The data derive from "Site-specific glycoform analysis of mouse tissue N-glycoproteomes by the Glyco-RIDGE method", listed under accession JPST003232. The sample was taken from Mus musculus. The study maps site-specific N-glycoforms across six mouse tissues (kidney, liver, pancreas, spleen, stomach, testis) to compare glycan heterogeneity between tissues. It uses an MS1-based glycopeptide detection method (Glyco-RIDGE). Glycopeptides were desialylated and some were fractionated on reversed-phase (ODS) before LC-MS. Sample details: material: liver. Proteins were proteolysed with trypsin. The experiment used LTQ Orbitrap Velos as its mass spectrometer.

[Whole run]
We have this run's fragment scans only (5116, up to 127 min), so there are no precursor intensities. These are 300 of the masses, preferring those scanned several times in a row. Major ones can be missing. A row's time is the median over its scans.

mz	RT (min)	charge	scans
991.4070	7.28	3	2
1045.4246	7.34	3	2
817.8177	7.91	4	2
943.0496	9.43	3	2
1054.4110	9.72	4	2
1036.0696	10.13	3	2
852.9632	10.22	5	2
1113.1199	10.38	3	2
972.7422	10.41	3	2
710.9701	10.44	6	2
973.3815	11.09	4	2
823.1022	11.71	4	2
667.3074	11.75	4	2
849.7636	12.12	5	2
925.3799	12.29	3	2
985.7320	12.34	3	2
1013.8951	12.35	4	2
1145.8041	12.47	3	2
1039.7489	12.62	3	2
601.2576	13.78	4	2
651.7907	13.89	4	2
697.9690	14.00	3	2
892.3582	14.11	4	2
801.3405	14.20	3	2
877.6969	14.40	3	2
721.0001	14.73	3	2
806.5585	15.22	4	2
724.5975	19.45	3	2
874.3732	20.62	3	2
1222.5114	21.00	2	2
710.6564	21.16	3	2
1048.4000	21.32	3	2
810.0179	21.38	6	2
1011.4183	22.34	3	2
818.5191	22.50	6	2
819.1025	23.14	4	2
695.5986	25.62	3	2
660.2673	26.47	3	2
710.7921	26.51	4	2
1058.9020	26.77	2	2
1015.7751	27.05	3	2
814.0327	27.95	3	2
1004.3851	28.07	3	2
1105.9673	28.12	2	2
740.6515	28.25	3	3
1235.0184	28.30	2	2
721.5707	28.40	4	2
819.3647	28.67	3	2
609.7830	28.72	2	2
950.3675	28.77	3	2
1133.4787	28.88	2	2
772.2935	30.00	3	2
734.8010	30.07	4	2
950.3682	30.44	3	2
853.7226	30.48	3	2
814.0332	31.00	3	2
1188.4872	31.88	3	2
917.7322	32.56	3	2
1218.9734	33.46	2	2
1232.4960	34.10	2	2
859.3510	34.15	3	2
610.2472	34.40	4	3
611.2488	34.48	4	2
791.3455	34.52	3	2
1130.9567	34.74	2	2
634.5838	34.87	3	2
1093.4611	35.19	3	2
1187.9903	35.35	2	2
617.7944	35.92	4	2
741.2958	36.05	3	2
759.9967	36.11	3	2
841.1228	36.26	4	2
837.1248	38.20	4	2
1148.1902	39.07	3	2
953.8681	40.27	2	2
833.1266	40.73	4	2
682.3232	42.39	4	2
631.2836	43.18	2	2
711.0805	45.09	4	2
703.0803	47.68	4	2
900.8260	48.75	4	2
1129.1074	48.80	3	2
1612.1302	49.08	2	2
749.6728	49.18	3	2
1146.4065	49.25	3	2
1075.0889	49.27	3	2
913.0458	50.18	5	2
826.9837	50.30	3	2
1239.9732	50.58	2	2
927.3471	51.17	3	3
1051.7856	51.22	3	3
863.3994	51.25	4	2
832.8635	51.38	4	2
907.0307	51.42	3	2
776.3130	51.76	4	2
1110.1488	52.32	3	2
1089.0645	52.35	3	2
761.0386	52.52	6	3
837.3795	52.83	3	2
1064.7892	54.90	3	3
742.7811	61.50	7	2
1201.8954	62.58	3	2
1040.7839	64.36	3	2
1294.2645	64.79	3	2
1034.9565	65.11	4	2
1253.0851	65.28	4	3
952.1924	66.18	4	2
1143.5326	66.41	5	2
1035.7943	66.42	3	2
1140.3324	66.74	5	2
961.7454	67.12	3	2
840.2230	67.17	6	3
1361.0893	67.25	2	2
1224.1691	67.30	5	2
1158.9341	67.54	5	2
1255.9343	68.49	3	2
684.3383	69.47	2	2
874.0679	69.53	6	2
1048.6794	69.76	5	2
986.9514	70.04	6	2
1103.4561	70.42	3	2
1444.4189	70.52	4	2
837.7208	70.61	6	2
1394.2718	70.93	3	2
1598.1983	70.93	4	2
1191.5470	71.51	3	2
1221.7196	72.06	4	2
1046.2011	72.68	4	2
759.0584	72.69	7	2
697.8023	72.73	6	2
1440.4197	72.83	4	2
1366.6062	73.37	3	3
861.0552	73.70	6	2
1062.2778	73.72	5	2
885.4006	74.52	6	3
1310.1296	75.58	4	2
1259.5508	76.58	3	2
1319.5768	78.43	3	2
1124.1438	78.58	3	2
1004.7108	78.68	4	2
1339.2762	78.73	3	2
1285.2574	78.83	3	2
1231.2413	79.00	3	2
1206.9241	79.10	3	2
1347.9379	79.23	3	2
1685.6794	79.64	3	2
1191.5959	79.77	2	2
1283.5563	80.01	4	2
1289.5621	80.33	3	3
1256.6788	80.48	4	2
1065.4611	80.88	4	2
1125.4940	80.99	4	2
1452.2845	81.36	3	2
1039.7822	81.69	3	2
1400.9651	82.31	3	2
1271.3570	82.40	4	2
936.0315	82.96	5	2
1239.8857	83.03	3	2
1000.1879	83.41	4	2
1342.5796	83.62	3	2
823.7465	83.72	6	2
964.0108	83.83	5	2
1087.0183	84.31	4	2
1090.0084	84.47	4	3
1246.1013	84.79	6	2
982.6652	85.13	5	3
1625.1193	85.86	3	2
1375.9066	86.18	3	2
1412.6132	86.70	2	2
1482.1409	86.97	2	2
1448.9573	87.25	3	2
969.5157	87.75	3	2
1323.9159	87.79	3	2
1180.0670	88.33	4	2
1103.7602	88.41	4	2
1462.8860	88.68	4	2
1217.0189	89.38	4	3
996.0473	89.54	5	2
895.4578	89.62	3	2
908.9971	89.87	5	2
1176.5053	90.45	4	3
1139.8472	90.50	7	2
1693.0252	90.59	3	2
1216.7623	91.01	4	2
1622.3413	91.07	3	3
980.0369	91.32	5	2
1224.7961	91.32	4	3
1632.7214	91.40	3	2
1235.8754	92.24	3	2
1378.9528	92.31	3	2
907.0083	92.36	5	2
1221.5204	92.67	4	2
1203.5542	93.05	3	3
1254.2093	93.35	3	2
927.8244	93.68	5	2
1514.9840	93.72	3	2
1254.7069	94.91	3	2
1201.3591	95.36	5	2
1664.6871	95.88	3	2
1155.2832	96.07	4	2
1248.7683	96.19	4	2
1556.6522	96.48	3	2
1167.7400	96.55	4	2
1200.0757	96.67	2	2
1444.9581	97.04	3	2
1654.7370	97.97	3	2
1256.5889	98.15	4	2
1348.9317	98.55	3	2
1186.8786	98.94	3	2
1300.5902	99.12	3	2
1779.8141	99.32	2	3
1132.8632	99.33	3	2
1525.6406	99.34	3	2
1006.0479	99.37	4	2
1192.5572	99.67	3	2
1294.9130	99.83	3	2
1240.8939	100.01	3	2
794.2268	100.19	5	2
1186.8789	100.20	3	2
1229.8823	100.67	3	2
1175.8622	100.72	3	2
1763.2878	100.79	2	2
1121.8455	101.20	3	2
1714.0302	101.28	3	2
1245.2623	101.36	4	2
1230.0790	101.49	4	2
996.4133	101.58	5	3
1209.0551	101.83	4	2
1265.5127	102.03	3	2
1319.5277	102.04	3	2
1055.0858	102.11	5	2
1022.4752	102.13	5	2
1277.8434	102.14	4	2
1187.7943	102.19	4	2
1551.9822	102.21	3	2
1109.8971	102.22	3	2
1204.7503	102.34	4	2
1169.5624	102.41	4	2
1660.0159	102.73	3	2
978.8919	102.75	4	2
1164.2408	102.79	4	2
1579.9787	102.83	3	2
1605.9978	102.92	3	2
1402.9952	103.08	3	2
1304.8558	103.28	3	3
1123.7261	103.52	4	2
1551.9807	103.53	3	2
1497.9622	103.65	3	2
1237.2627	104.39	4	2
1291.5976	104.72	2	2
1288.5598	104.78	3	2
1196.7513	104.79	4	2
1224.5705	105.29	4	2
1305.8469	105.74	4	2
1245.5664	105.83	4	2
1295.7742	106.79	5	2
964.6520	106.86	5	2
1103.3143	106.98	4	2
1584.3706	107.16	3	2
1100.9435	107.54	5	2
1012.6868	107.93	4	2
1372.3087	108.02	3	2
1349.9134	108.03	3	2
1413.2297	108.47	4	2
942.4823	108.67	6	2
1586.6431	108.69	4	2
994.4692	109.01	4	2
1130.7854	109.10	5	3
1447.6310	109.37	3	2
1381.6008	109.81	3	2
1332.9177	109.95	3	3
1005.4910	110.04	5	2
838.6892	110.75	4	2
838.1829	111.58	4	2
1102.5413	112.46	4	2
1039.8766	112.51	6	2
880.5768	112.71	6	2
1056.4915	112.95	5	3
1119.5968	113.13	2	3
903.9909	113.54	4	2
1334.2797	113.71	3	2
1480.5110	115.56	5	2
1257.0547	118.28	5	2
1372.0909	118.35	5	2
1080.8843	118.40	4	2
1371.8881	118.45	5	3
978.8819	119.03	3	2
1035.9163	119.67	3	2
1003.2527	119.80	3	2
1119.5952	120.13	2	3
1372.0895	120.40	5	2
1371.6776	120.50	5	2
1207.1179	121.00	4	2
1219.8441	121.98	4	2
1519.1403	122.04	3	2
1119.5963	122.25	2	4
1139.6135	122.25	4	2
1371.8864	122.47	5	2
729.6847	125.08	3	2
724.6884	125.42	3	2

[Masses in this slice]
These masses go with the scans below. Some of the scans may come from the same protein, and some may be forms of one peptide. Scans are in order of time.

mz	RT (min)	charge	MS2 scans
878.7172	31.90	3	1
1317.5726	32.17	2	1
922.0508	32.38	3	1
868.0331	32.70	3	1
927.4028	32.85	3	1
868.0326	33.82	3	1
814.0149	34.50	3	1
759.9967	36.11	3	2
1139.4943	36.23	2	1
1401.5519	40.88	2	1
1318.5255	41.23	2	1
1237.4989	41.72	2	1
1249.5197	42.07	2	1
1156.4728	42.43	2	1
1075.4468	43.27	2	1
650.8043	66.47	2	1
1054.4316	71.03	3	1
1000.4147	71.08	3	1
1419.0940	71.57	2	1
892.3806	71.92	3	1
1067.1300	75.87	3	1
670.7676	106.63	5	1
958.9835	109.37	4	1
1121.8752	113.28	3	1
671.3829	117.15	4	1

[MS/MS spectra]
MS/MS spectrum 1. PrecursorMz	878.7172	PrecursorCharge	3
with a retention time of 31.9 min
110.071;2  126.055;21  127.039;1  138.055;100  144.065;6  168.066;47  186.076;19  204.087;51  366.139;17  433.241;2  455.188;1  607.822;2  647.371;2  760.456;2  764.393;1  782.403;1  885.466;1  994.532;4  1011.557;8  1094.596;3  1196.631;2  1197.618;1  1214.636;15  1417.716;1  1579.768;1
Proposed peptide: HN(+1622.58)LTITQGK
Posterior probability: 0.90
Protein: Insulin receptor (Insr, P15208)
Ion assignments: immonium H 110.071; HexNAc fragment 138.055; HexNAc fragment 144.065; HexNAc-2H2O 168.066; HexNAc-H2O 186.076; HexNAc 204.087; HexHexNAc 366.139; y4 433.241; Y1++ 607.822; y6 647.371; y7 760.456; Y0 1011.557; Y1 1214.636; Y2 1417.716; Y3 1579.768

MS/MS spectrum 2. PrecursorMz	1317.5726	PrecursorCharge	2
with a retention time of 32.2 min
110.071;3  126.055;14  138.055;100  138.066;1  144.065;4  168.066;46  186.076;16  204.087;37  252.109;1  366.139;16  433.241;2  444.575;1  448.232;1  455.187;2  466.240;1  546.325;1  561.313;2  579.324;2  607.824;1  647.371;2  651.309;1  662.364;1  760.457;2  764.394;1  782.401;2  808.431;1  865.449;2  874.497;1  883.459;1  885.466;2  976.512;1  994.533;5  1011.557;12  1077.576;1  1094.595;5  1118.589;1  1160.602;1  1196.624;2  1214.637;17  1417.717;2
Proposed peptide: HN(+1622.58)LTITQGK
Posterior probability: 0.90
Protein: Insulin receptor (Insr, P15208)
Ion assignments: immonium H 110.071; HexNAc fragment 138.055; HexNAc fragment 144.065; HexNAc-2H2O 168.066; HexNAc-H2O 186.076; HexNAc 204.087; b2 252.109; HexHexNAc 366.139; y4 433.241; b4-H2O 448.232; b4 466.240; y5 546.325; b5-H2O 561.313; b5 579.324; Y1++ 607.824; y6 647.371; b6-H2O 662.364; y7 760.457; b7 808.431; b8 865.449; y8 874.497; Y0 1011.557; Y1 1214.637; Y2 1417.717

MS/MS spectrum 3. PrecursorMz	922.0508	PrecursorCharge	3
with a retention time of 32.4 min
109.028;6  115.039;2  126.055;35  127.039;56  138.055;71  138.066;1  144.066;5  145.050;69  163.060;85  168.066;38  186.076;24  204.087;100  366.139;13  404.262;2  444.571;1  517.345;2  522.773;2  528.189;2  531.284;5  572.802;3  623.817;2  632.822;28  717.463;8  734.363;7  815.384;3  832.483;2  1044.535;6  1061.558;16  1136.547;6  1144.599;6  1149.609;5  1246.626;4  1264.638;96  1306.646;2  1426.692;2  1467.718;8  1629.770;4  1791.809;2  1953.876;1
Proposed peptide: DN(+1702.58)DSLITRK
Posterior probability: 0.90
Protein: Cholinesterase (Bche, Q03311)
Ion assignments: HexNAc fragment 138.055; HexNAc fragment 144.066; HexNAc-2H2O 168.066; HexNAc-H2O 186.076; HexNAc 204.087; HexHexNAc 366.139; y3 404.262; y4 517.345; Hex2HexNAc 528.189; Y0++ 531.284; Y1++ 632.822; y6 717.463; Y2++ 734.363; Y3++ 815.384; y7 832.483; Y0 1061.558; Y1 1264.638; Y2 1467.718; Y3 1629.770; Y4 1791.809; Y5 1953.876

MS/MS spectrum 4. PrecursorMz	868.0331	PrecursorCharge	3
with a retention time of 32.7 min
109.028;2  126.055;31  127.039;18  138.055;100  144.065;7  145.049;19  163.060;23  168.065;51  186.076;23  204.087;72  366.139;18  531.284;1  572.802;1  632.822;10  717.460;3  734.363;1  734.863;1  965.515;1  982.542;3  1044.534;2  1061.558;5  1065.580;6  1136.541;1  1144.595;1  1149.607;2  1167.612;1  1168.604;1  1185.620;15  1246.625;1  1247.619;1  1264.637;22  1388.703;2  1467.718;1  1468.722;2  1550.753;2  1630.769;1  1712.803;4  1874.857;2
Proposed peptide: none found

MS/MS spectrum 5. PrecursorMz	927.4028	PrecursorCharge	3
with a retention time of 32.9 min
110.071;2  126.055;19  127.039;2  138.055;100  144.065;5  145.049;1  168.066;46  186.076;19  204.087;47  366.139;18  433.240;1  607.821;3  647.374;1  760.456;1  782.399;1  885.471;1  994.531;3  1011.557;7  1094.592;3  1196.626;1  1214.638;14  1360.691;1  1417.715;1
Proposed peptide: HN(+1768.64)LTITQGK
Posterior probability: 0.90
Protein: Insulin receptor (Insr, P15208)
Ion assignments: immonium H 110.071; HexNAc fragment 138.055; HexNAc fragment 144.065; HexNAc-2H2O 168.066; HexNAc-H2O 186.076; HexNAc 204.087; HexHexNAc 366.139; y4 433.240; Y1++ 607.821; y6 647.374; y7 760.456; Y2+Fuc++ 782.399; Y0 1011.557; Y1 1214.638; Y1+Fuc 1360.691; Y2 1417.715

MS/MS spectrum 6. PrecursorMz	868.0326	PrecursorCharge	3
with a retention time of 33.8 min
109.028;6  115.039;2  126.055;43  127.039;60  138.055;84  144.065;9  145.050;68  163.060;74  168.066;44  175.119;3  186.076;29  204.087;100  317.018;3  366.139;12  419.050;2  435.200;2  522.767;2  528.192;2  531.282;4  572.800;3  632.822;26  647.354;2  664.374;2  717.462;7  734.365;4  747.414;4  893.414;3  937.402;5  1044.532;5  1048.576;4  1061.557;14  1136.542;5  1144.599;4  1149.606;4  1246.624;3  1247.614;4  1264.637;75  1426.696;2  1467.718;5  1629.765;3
Proposed peptide: not identified

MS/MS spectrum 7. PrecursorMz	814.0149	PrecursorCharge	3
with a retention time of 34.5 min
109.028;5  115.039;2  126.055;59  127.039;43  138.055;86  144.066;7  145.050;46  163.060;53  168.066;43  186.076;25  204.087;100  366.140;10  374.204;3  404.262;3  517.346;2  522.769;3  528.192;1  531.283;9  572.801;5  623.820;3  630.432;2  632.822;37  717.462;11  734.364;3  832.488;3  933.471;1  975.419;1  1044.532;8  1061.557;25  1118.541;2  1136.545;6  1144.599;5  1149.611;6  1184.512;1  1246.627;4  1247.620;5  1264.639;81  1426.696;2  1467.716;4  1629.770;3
Proposed peptide: DN(+1378.48)DSLITRK
Posterior probability: 0.90
Protein: Cholinesterase (Bche, Q03311)
Ion assignments: HexNAc fragment 138.055; HexNAc fragment 144.066; HexNAc-2H2O 168.066; HexNAc-H2O 186.076; HexNAc 204.087; HexHexNAc 366.140; y3 404.262; y4 517.346; Hex2HexNAc 528.192; Y0++ 531.283; y5 630.432; Y1++ 632.822; y6 717.462; Y2++ 734.364; y7 832.488; Y0 1061.557; Y1 1264.639; Y2 1467.716; Y3 1629.770

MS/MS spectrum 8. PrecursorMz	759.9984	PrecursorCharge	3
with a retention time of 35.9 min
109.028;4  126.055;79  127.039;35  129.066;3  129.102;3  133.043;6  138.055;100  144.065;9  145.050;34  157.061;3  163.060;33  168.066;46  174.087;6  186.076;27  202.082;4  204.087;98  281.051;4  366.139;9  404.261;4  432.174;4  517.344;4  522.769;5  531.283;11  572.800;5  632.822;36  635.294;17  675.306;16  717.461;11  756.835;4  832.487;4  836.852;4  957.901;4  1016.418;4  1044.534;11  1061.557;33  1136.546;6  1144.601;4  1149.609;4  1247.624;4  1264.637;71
Proposed peptide: DN(+1216.42)DSLITRK
Posterior probability: 0.90
Protein: Cholinesterase (Bche, Q03311)
Ion assignments: y1-H2O 129.102; HexNAc fragment 138.055; HexNAc fragment 144.065; HexNAc-2H2O 168.066; HexNAc-H2O 186.076; a2 202.082; HexNAc 204.087; HexHexNAc 366.139; y3 404.261; y4 517.344; Y0++ 531.283; Y1++ 632.822; y6 717.461; y7 832.487; Y0 1061.557; Y1 1264.637

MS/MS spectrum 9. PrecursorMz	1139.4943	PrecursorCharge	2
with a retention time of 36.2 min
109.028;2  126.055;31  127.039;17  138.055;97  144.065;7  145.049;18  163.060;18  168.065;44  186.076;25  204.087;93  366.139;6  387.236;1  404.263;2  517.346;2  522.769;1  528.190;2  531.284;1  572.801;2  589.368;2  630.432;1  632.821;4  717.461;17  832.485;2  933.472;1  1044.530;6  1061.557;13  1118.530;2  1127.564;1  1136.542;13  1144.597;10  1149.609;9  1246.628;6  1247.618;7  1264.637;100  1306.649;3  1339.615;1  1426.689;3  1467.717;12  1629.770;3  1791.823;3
Proposed peptide: DN(+1216.42)DSLITRK
Posterior probability: 0.90
Protein: Cholinesterase (Bche, Q03311)
Ion assignments: HexNAc fragment 138.055; HexNAc fragment 144.065; HexNAc-2H2O 168.065; HexNAc-H2O 186.076; HexNAc 204.087; HexHexNAc 366.139; y3-NH3 387.236; y3 404.263; y4 517.346; Hex2HexNAc 528.190; Y0++ 531.284; y5 630.432; Y1++ 632.821; y6 717.461; y7 832.485; Y0 1061.557; Y1 1264.637; Y2 1467.717; Y3 1629.770; Y4 1791.823

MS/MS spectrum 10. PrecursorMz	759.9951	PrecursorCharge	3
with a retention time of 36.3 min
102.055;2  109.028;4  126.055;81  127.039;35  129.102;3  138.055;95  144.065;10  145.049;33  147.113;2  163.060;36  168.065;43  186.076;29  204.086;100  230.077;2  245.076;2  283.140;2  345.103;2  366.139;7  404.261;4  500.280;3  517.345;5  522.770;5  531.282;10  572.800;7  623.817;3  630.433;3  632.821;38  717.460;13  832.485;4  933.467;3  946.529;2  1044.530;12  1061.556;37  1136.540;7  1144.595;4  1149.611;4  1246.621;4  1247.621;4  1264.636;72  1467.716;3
Proposed peptide: DN(+1216.42)DSLITRK
Posterior probability: 0.90
Protein: Cholinesterase (Bche, Q03311)
Ion assignments: y1-H2O 129.102; HexNAc fragment 138.055; HexNAc fragment 144.065; y1 147.113; HexNAc-2H2O 168.065; HexNAc-H2O 186.076; HexNAc 204.086; b2 230.077; b3 345.103; HexHexNAc 366.139; y3 404.261; y4 517.345; Y0++ 531.282; y5 630.433; Y1++ 632.821; y6 717.460; y7 832.485; y8 946.529; Y0 1061.556; Y1 1264.636; Y2 1467.716

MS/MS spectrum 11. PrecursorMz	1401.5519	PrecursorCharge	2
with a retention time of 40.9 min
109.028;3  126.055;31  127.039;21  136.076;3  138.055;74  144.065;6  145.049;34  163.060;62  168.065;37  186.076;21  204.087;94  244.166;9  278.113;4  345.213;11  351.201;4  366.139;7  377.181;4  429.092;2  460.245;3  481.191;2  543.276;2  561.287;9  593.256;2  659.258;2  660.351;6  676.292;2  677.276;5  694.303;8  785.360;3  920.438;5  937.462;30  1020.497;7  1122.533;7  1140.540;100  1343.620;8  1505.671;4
Proposed peptide: YN(+1864.63)VTDTPK
Posterior probability: 0.90
Protein: Ferric-chelate reductase 1 (FRRS1, Q8K385)
Ion assignments: immonium Y 136.076; HexNAc fragment 138.055; HexNAc fragment 144.065; HexNAc-2H2O 168.065; HexNAc-H2O 186.076; HexNAc 204.087; y2 244.166; b2 278.113; y3 345.213; HexHexNAc 366.139; b3 377.181; y5-H2O 543.276; y5 561.287; b5 593.256; y6 660.351; b6-H2O 676.292; b6-NH3 677.276; b6 694.303; Y0 937.462; Y1 1140.540; Y2 1343.620; Y3 1505.671

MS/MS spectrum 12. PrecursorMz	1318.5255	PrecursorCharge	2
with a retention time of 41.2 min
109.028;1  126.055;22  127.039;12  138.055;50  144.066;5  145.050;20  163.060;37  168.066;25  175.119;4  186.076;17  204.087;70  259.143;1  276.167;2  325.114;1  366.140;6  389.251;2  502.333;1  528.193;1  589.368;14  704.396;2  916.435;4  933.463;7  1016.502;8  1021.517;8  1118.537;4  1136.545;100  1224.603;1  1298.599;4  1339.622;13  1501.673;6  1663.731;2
Proposed peptide: DN(+1702.58)DSLITR
Posterior probability: 0.90
Protein: Cholinesterase (Bche, Q03311)
Ion assignments: HexNAc fragment 138.055; HexNAc fragment 144.066; HexNAc-2H2O 168.066; y1 175.119; HexNAc-H2O 186.076; HexNAc 204.087; y2-NH3 259.143; y2 276.167; HexHexNAc 366.140; y3 389.251; y4 502.333; Hex2HexNAc 528.193; y5 589.368; y6 704.396; Y0 933.463; Y1 1136.545; Y2 1339.622; Y3 1501.673; Y4 1663.731

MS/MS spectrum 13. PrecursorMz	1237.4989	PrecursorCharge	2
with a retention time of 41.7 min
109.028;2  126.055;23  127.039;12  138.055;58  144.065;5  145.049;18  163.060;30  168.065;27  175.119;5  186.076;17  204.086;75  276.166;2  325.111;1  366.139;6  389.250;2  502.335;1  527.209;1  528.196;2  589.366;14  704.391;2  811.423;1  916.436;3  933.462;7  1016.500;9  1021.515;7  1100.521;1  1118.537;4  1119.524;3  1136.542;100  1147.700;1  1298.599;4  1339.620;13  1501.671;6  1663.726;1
Proposed peptide: DN(+1540.53)DSLITR
Posterior probability: 0.90
Protein: Cholinesterase (Bche, Q03311)
Ion assignments: HexNAc fragment 138.055; HexNAc fragment 144.065; HexNAc-2H2O 168.065; y1 175.119; HexNAc-H2O 186.076; HexNAc 204.086; y2 276.166; HexHexNAc 366.139; y3 389.250; y4 502.335; b5-H2O 527.209; Hex2HexNAc 528.196; y5 589.366; y6 704.391; Y0 933.462; Y1 1136.542; Y2 1339.620; Y3 1501.671; Y4 1663.726

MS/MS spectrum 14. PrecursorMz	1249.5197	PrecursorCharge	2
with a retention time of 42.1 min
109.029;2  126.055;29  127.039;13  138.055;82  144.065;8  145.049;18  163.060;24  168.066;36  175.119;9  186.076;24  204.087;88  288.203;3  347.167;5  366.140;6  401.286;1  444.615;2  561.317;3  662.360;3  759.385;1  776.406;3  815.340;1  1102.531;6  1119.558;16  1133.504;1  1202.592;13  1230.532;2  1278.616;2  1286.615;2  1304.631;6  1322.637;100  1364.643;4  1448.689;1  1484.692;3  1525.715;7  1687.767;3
Proposed peptide: GATNNTC(+57.02)IIR plus an N-glycan of composition HexNAc2Hex6 (+1378.476 Da), site not determined
Posterior probability: 0.90
Protein: Nuclear pore membrane glycoprotein 210 (Nup210, Q9QY81)
Ion assignments: HexNAc fragment 138.055; HexNAc fragment 144.065; HexNAc-2H2O 168.066; y1 175.119; HexNAc-H2O 186.076; HexNAc 204.087; y2 288.203; HexHexNAc 366.140; y3 401.286; y4 561.317; y5 662.360; y6-NH3 759.385; y6 776.406; b8-NH3 815.340; Y0 1119.558; Y1 1322.637; Y2 1525.715; Y3 1687.767

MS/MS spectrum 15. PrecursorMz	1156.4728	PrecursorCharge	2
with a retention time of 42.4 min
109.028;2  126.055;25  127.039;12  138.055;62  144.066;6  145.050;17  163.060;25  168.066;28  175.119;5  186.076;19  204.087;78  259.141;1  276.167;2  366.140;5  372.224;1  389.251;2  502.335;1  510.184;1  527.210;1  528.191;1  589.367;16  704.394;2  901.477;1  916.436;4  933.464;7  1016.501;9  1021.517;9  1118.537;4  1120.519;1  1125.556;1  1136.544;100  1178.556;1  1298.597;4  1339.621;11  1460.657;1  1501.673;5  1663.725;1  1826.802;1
Proposed peptide: DN(+1378.48)DSLITR
Posterior probability: 0.90
Protein: Cholinesterase (Bche, Q03311)
Ion assignments: HexNAc fragment 138.055; HexNAc fragment 144.066; HexNAc-2H2O 168.066; y1 175.119; HexNAc-H2O 186.076; HexNAc 204.087; y2-NH3 259.141; y2 276.167; HexHexNAc 366.140; y3-NH3 372.224; y3 389.251; y4 502.335; b5-H2O 527.210; Hex2HexNAc 528.191; y5 589.367; y6 704.394; Y0 933.464; Y1 1136.544; Y2 1339.621; Y3 1501.673; Y4 1663.725

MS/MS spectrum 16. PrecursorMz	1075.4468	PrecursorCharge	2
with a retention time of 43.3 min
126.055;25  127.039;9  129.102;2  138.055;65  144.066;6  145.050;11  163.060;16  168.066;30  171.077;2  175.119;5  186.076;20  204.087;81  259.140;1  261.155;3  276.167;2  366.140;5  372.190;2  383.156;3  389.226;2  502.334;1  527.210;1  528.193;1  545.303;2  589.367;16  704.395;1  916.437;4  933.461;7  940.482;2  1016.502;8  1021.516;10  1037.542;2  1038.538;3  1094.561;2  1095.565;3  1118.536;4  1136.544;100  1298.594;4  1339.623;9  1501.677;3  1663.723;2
Proposed peptide: DN(+1216.42)DSLITR
Posterior probability: 0.90
Protein: Cholinesterase (Bche, Q03311)
Ion assignments: HexNAc fragment 138.055; HexNAc fragment 144.066; HexNAc-2H2O 168.066; y1 175.119; HexNAc-H2O 186.076; HexNAc 204.087; y2-NH3 259.140; y2 276.167; HexHexNAc 366.140; y4 502.334; b5-H2O 527.210; Hex2HexNAc 528.193; y5 589.367; y6 704.395; Y0 933.461; Y1 1136.544; Y2 1339.623; Y3 1501.677; Y4 1663.723

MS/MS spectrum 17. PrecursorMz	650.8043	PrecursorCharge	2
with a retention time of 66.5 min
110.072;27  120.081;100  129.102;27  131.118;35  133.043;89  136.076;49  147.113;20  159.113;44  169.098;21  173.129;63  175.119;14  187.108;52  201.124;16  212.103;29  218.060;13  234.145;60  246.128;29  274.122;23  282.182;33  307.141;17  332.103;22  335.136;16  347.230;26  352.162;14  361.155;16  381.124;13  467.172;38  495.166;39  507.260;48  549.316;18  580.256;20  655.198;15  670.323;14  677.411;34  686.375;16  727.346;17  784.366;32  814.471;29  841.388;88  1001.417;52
Proposed peptide: VSLC(+57.02)GGGYC(+57.02)ISK
Posterior probability: 0.99
Protein: Retinol dehydrogenase 7 (Rdh7, O88451)
Ion assignments: y1-H2O 129.102; immonium C(cam) 133.043; immonium Y 136.076; y1 147.113; a2 159.113; b2-H2O 169.098; internal-SL-CO 173.129; b2 187.108; internal-SL 201.124; internal-C(+57.02)G 218.060; y2 234.145; internal-LC(+57.02)-CO 246.128; internal-LC(+57.02) 274.122; b3-H2O 282.182; internal-C(+57.02)GGG 332.103; internal-GGGY 335.136; y3 347.230; internal-SLC(+57.02) 361.155; internal-GYC(+57.02) 381.124; y4 507.260; y5 670.323; y6 727.346; y7 784.366; y8 841.388; y9 1001.417

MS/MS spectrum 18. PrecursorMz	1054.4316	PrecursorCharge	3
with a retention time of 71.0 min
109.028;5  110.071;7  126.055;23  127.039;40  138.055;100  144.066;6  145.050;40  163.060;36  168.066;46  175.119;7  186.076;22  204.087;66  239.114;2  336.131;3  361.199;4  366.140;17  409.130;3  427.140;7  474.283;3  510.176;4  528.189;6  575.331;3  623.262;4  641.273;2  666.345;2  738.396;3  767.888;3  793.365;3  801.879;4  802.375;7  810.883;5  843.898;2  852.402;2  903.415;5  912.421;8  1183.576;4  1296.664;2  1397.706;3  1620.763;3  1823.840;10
Proposed peptide: EC(+57.02)HTIQN(+1540.53)YTLWR
Posterior probability: 0.90
Protein: Cathepsin Z (Ctsz, Q9WUU7)
Ion assignments: immonium H 110.071; HexNAc fragment 138.055; HexNAc fragment 144.066; HexNAc-2H2O 168.066; y1 175.119; HexNAc-H2O 186.076; HexNAc 204.087; internal-HT 239.114; y2 361.199; HexHexNAc 366.140; b3-H2O 409.130; b3 427.140; y3 474.283; b4-H2O 510.176; Hex2HexNAc 528.189; y4 575.331; b5-H2O 623.262; b5 641.273; y10++ 666.345; y5 738.396; Y0++ 810.883; Y1++ 912.421; Y0 1620.763; Y1 1823.840

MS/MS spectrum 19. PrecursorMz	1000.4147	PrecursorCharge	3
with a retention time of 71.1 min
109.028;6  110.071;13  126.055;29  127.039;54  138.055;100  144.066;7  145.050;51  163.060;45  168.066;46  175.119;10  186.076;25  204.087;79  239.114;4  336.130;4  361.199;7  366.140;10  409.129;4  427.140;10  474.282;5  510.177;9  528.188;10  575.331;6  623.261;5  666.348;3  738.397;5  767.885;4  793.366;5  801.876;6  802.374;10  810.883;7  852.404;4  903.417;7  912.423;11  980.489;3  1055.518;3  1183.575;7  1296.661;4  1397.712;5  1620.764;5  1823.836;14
Proposed peptide: EC(+57.02)HTIQN(+1378.48)YTLWR
Posterior probability: 0.90
Protein: Cathepsin Z (Ctsz, Q9WUU7)
Ion assignments: immonium H 110.071; HexNAc fragment 138.055; HexNAc fragment 144.066; HexNAc-2H2O 168.066; y1 175.119; HexNAc-H2O 186.076; HexNAc 204.087; internal-HT 239.114; y2 361.199; HexHexNAc 366.140; b3-H2O 409.129; b3 427.140; y3 474.282; b4-H2O 510.177; Hex2HexNAc 528.188; y4 575.331; b5-H2O 623.261; y10++ 666.348; y5 738.397; Y0++ 810.883; Y1++ 912.423; y7 980.489; Y0 1620.764; Y1 1823.836

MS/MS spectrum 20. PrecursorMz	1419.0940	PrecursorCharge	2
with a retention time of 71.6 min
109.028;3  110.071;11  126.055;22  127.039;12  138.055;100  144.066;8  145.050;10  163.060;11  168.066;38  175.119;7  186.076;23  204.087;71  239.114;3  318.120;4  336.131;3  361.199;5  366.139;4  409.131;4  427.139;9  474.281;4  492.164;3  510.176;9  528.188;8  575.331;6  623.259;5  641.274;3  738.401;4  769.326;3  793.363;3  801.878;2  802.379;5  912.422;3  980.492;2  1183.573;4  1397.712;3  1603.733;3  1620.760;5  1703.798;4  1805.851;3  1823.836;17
Proposed peptide: EC(+57.02)HTIQN(+1216.42)YTLWR
Posterior probability: 0.90
Protein: Cathepsin Z (Ctsz, Q9WUU7)
Ion assignments: immonium H 110.071; HexNAc fragment 138.055; HexNAc fragment 144.066; HexNAc-2H2O 168.066; y1 175.119; HexNAc-H2O 186.076; HexNAc 204.087; internal-HT 239.114; y2 361.199; HexHexNAc 366.139; b3-H2O 409.131; b3 427.139; y3 474.281; b4-H2O 510.176; Hex2HexNAc 528.188; y4 575.331; b5-H2O 623.259; b5 641.274; y5 738.401; b6 769.326; Y1++ 912.422; y7 980.492; Y0 1620.760; Y1 1823.836

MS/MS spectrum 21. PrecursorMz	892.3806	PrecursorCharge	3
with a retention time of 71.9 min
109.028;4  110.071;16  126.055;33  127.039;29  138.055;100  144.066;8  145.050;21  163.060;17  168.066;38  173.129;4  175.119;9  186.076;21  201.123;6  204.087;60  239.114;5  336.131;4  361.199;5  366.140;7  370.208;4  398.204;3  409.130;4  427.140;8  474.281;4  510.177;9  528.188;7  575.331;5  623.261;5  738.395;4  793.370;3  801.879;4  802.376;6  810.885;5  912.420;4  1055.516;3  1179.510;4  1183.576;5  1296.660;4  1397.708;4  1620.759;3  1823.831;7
Proposed peptide: EC(+57.02)HTIQN(+1054.37)YTLWR
Posterior probability: 0.90
Protein: Cathepsin Z (Ctsz, Q9WUU7)
Ion assignments: immonium H 110.071; HexNAc fragment 138.055; HexNAc fragment 144.066; HexNAc-2H2O 168.066; y1 175.119; HexNAc-H2O 186.076; HexNAc 204.087; internal-HT 239.114; y2 361.199; HexHexNAc 366.140; b3-H2O 409.130; b3 427.140; y3 474.281; b4-H2O 510.177; Hex2HexNAc 528.188; y4 575.331; b5-H2O 623.261; y5 738.395; Y0++ 810.885; Y1++ 912.420; Y0 1620.759; Y1 1823.831

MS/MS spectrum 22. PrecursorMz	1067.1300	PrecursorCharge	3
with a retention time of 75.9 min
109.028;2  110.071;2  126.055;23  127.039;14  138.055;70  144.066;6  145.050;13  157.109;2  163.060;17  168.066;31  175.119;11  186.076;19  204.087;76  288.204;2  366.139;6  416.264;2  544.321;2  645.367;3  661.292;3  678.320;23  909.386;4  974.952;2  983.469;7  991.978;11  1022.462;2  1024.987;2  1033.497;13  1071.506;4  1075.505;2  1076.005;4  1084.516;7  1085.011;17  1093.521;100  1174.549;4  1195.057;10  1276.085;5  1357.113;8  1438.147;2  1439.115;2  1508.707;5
Proposed peptide: RGTFTDC(+57.02)ALAN(+1216.42)MTQQIR
Posterior probability: 0.90
Protein: Collagen alpha-2(VI) chain (Col6a2, Q02788)
Ion assignments: HexNAc fragment 138.055; HexNAc fragment 144.066; y1-H2O 157.109; HexNAc-2H2O 168.066; y1 175.119; HexNAc-H2O 186.076; HexNAc 204.087; y2 288.204; HexHexNAc 366.139; y3 416.264; y4 544.321; y5 645.367; b6-NH3 661.292; b6 678.320; b8 909.386; Y0++ 991.978; b9 1022.462; b10-H2O 1075.505; b10 1093.521; Y2++ 1195.057; Y3++ 1276.085; Y4++ 1357.113; Y5++ 1438.147

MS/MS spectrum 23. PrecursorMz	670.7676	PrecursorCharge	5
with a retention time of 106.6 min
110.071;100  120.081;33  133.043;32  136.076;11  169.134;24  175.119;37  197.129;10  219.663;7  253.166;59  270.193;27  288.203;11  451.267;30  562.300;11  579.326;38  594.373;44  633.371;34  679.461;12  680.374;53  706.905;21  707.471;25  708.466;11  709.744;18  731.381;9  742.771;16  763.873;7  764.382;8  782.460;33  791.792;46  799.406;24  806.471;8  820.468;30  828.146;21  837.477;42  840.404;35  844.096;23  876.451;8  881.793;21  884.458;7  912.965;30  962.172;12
Proposed peptide: LRPVAGLLSSRDFLGGLAFRVFHC(+57.02)TQYIR
Posterior probability: 0.99
Protein: Phenylalanine-4-hydroxylase (Pah, P16331)
Ion assignments: immonium H 110.071; immonium F 120.081; immonium C(cam) 133.043; immonium Y 136.076; internal-PV-CO 169.134; y1 175.119; internal-PV 197.129; b2-NH3 253.166; b2 270.193; y2 288.203; y3 451.267; y4-NH3 562.300; y4 579.326; b6 594.373; b12++ 633.371; y5 680.374; b13++ 706.905; b20+++ 709.744; b21+++ 742.771; b22+++ 791.792; y12++ 799.406; b16++ 820.468; b23+++ 837.477; y6 840.404; y21+++ 844.096; y22+++ 881.793; y14++ 884.458; y15++ 912.965; y25+++ 962.172

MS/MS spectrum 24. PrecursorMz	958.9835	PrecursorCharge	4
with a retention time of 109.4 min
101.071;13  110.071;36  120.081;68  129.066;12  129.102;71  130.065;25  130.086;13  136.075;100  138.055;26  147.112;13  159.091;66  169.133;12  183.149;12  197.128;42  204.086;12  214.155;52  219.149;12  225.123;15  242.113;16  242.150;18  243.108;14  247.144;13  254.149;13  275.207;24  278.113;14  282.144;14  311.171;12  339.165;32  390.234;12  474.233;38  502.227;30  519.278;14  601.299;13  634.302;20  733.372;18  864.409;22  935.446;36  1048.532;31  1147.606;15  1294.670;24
Proposed peptide: QLGGYVATIGTKFC(+57.02)ALNWENQSVFVLAMVDEDKK as its M+1 isotope
Posterior probability: 0.90
Protein: Regucalcin (Rgn, Q64374)
Ion assignments: a1 101.071; immonium F 120.081; y1-H2O 129.102; y1-NH3 130.086; immonium Y 136.075; y1 147.112; immonium W 159.091; a2 214.155; internal-VF-CO 219.149; b2-NH3 225.123; b2 242.150; internal-NQ 243.108; internal-VF 247.144; y2 275.207; internal-GGY 278.113; b3-NH3 282.144; b4-NH3 339.165; y3 390.234; b5-NH3 502.227; y4 519.278; b6-NH3 601.299; y5 634.302; y6 733.372; y7 864.409; y8 935.446; y9 1048.532; y10 1147.606; y11 1294.670

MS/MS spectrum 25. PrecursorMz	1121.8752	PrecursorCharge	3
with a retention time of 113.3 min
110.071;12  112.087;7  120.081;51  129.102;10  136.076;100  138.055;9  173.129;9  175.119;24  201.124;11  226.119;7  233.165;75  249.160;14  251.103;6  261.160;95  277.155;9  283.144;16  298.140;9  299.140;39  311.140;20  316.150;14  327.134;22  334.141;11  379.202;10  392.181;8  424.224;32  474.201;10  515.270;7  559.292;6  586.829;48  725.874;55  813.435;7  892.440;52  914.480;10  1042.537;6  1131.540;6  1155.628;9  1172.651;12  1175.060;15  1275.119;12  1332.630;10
Proposed peptide: IFYYIDSLSYTVDAFDYDLQTGQISNRR
Posterior probability: 0.90
Protein: Regucalcin (Rgn, Q64374)
Ion assignments: immonium R-NH3 112.087; immonium F 120.081; immonium Y 136.076; internal-SL-CO 173.129; y1 175.119; internal-SL 201.124; a2 233.165; internal-YI-CO 249.160; internal-SY 251.103; b2 261.160; internal-YI 277.155; internal-FY-CO 283.144; internal-IDS-H2O 298.140; internal-YY-CO 299.140; internal-FY 311.140; internal-IDS 316.150; internal-YY 327.134; internal-DAF 334.141; internal-YID 392.181; b3 424.224; internal-FYY 474.201; y4-NH3 515.270; y10++ 586.829; y12++ 725.874; y7-NH3 813.435; y15++ 892.440; y8-NH3 914.480; y9-NH3 1042.537; y19++ 1131.540; y10-NH3 1155.628; y10 1172.651; y20++ 1175.060; y22++ 1275.119; y23++ 1332.630

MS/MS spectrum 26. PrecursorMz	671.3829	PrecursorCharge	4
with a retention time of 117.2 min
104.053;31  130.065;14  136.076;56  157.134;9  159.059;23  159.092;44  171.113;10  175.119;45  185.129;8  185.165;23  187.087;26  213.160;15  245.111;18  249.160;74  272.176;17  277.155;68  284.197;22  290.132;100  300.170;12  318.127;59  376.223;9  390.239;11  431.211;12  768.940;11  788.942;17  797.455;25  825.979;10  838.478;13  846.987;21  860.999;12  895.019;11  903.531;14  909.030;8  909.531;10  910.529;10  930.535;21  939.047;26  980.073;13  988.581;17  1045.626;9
Proposed peptide: MWLYLVALVGLWTLLRFFRER
Posterior probability: 0.90
Protein: Retinol dehydrogenase 7 (Rdh7, O88451)
Ion assignments: immonium M 104.053; immonium Y 136.076; internal-AL-CO 157.134; immonium W 159.092; internal-VA 171.113; y1 175.119; internal-AL 185.129; internal-LV-CO 185.165; internal-LV 213.160; internal-LY-CO 249.160; internal-WL-CO 272.176; internal-LY 277.155; internal-LVA 284.197; a2 290.132; internal-WL 300.170; b2 318.127; internal-YLV 376.223; internal-LYL 390.239; b3 431.211; y11++ 768.940; y12-NH3++ 788.942; y12++ 797.455; y13-NH3++ 838.478; y13++ 846.987; y14-NH3++ 895.019; y14++ 903.531; y15-NH3++ 930.535; y15++ 939.047; y16-NH3++ 980.073; y16++ 988.581

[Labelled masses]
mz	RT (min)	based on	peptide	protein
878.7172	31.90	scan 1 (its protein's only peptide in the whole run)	HN(+1622.58)LTITQGK	Insr (rests on one peptide)
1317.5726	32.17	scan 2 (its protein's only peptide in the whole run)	HN(+1622.58)LTITQGK	Insr (rests on one peptide)
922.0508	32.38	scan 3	DN(+1702.58)DSLITRK	Bche
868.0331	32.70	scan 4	unknown	-
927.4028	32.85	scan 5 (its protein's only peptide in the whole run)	HN(+1768.64)LTITQGK	Insr (rests on one peptide)
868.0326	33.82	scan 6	unknown	-
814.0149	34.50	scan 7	DN(+1378.48)DSLITRK	Bche
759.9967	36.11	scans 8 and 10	DN(+1216.42)DSLITRK	Bche
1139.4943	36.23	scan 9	DN(+1216.42)DSLITRK	Bche
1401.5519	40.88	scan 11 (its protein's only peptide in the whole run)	YN(+1864.63)VTDTPK	FRRS1 (rests on one peptide)
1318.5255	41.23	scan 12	DN(+1702.58)DSLITR	Bche
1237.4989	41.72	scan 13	DN(+1540.53)DSLITR	Bche
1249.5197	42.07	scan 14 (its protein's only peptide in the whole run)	GATNNTC(+57.02)IIR plus an N-glycan of composition HexNAc2Hex6 (+1378.476 Da), site not determined	Nup210 (rests on one peptide)
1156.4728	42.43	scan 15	DN(+1378.48)DSLITR	Bche
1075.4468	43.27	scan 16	DN(+1216.42)DSLITR	Bche
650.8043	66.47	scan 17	VSLC(+57.02)GGGYC(+57.02)ISK	Rdh7
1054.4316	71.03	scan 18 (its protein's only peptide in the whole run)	EC(+57.02)HTIQN(+1540.53)YTLWR	Ctsz (rests on one peptide)
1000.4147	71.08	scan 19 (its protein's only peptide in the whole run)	EC(+57.02)HTIQN(+1378.48)YTLWR	Ctsz (rests on one peptide)
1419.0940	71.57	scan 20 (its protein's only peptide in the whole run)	EC(+57.02)HTIQN(+1216.42)YTLWR	Ctsz (rests on one peptide)
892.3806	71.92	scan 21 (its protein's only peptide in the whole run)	EC(+57.02)HTIQN(+1054.37)YTLWR	Ctsz (rests on one peptide)
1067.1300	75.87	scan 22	RGTFTDC(+57.02)ALAN(+1216.42)MTQQIR	Col6a2
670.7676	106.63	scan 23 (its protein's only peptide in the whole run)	LRPVAGLLSSRDFLGGLAFRVFHC(+57.02)TQYIR	Pah (rests on one peptide)
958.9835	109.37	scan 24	QLGGYVATIGTKFC(+57.02)ALNWENQSVFVLAMVDEDKK as its M+1 isotope	Rgn
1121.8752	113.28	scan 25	IFYYIDSLSYTVDAFDYDLQTGQISNRR	Rgn
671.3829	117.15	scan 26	MWLYLVALVGLWTLLRFFRER	Rdh7

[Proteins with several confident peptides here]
- Scans 3, 7, 8, 9, 10, 12, 13, 15 and 16: 2 peptides of Cholinesterase (Bche, Q03311). These scans cover residues 369-377 of its 603 residues.
- Scans 17 and 26: 2 peptides of Retinol dehydrogenase 7 (Rdh7, O88451). These scans cover residues 1-21 and 168-179 of its 316 residues.
- Scans 24 and 25: 2 peptides of Regucalcin (Rgn, Q64374). These scans cover residues 65-98 and 164-191 of its 299 residues.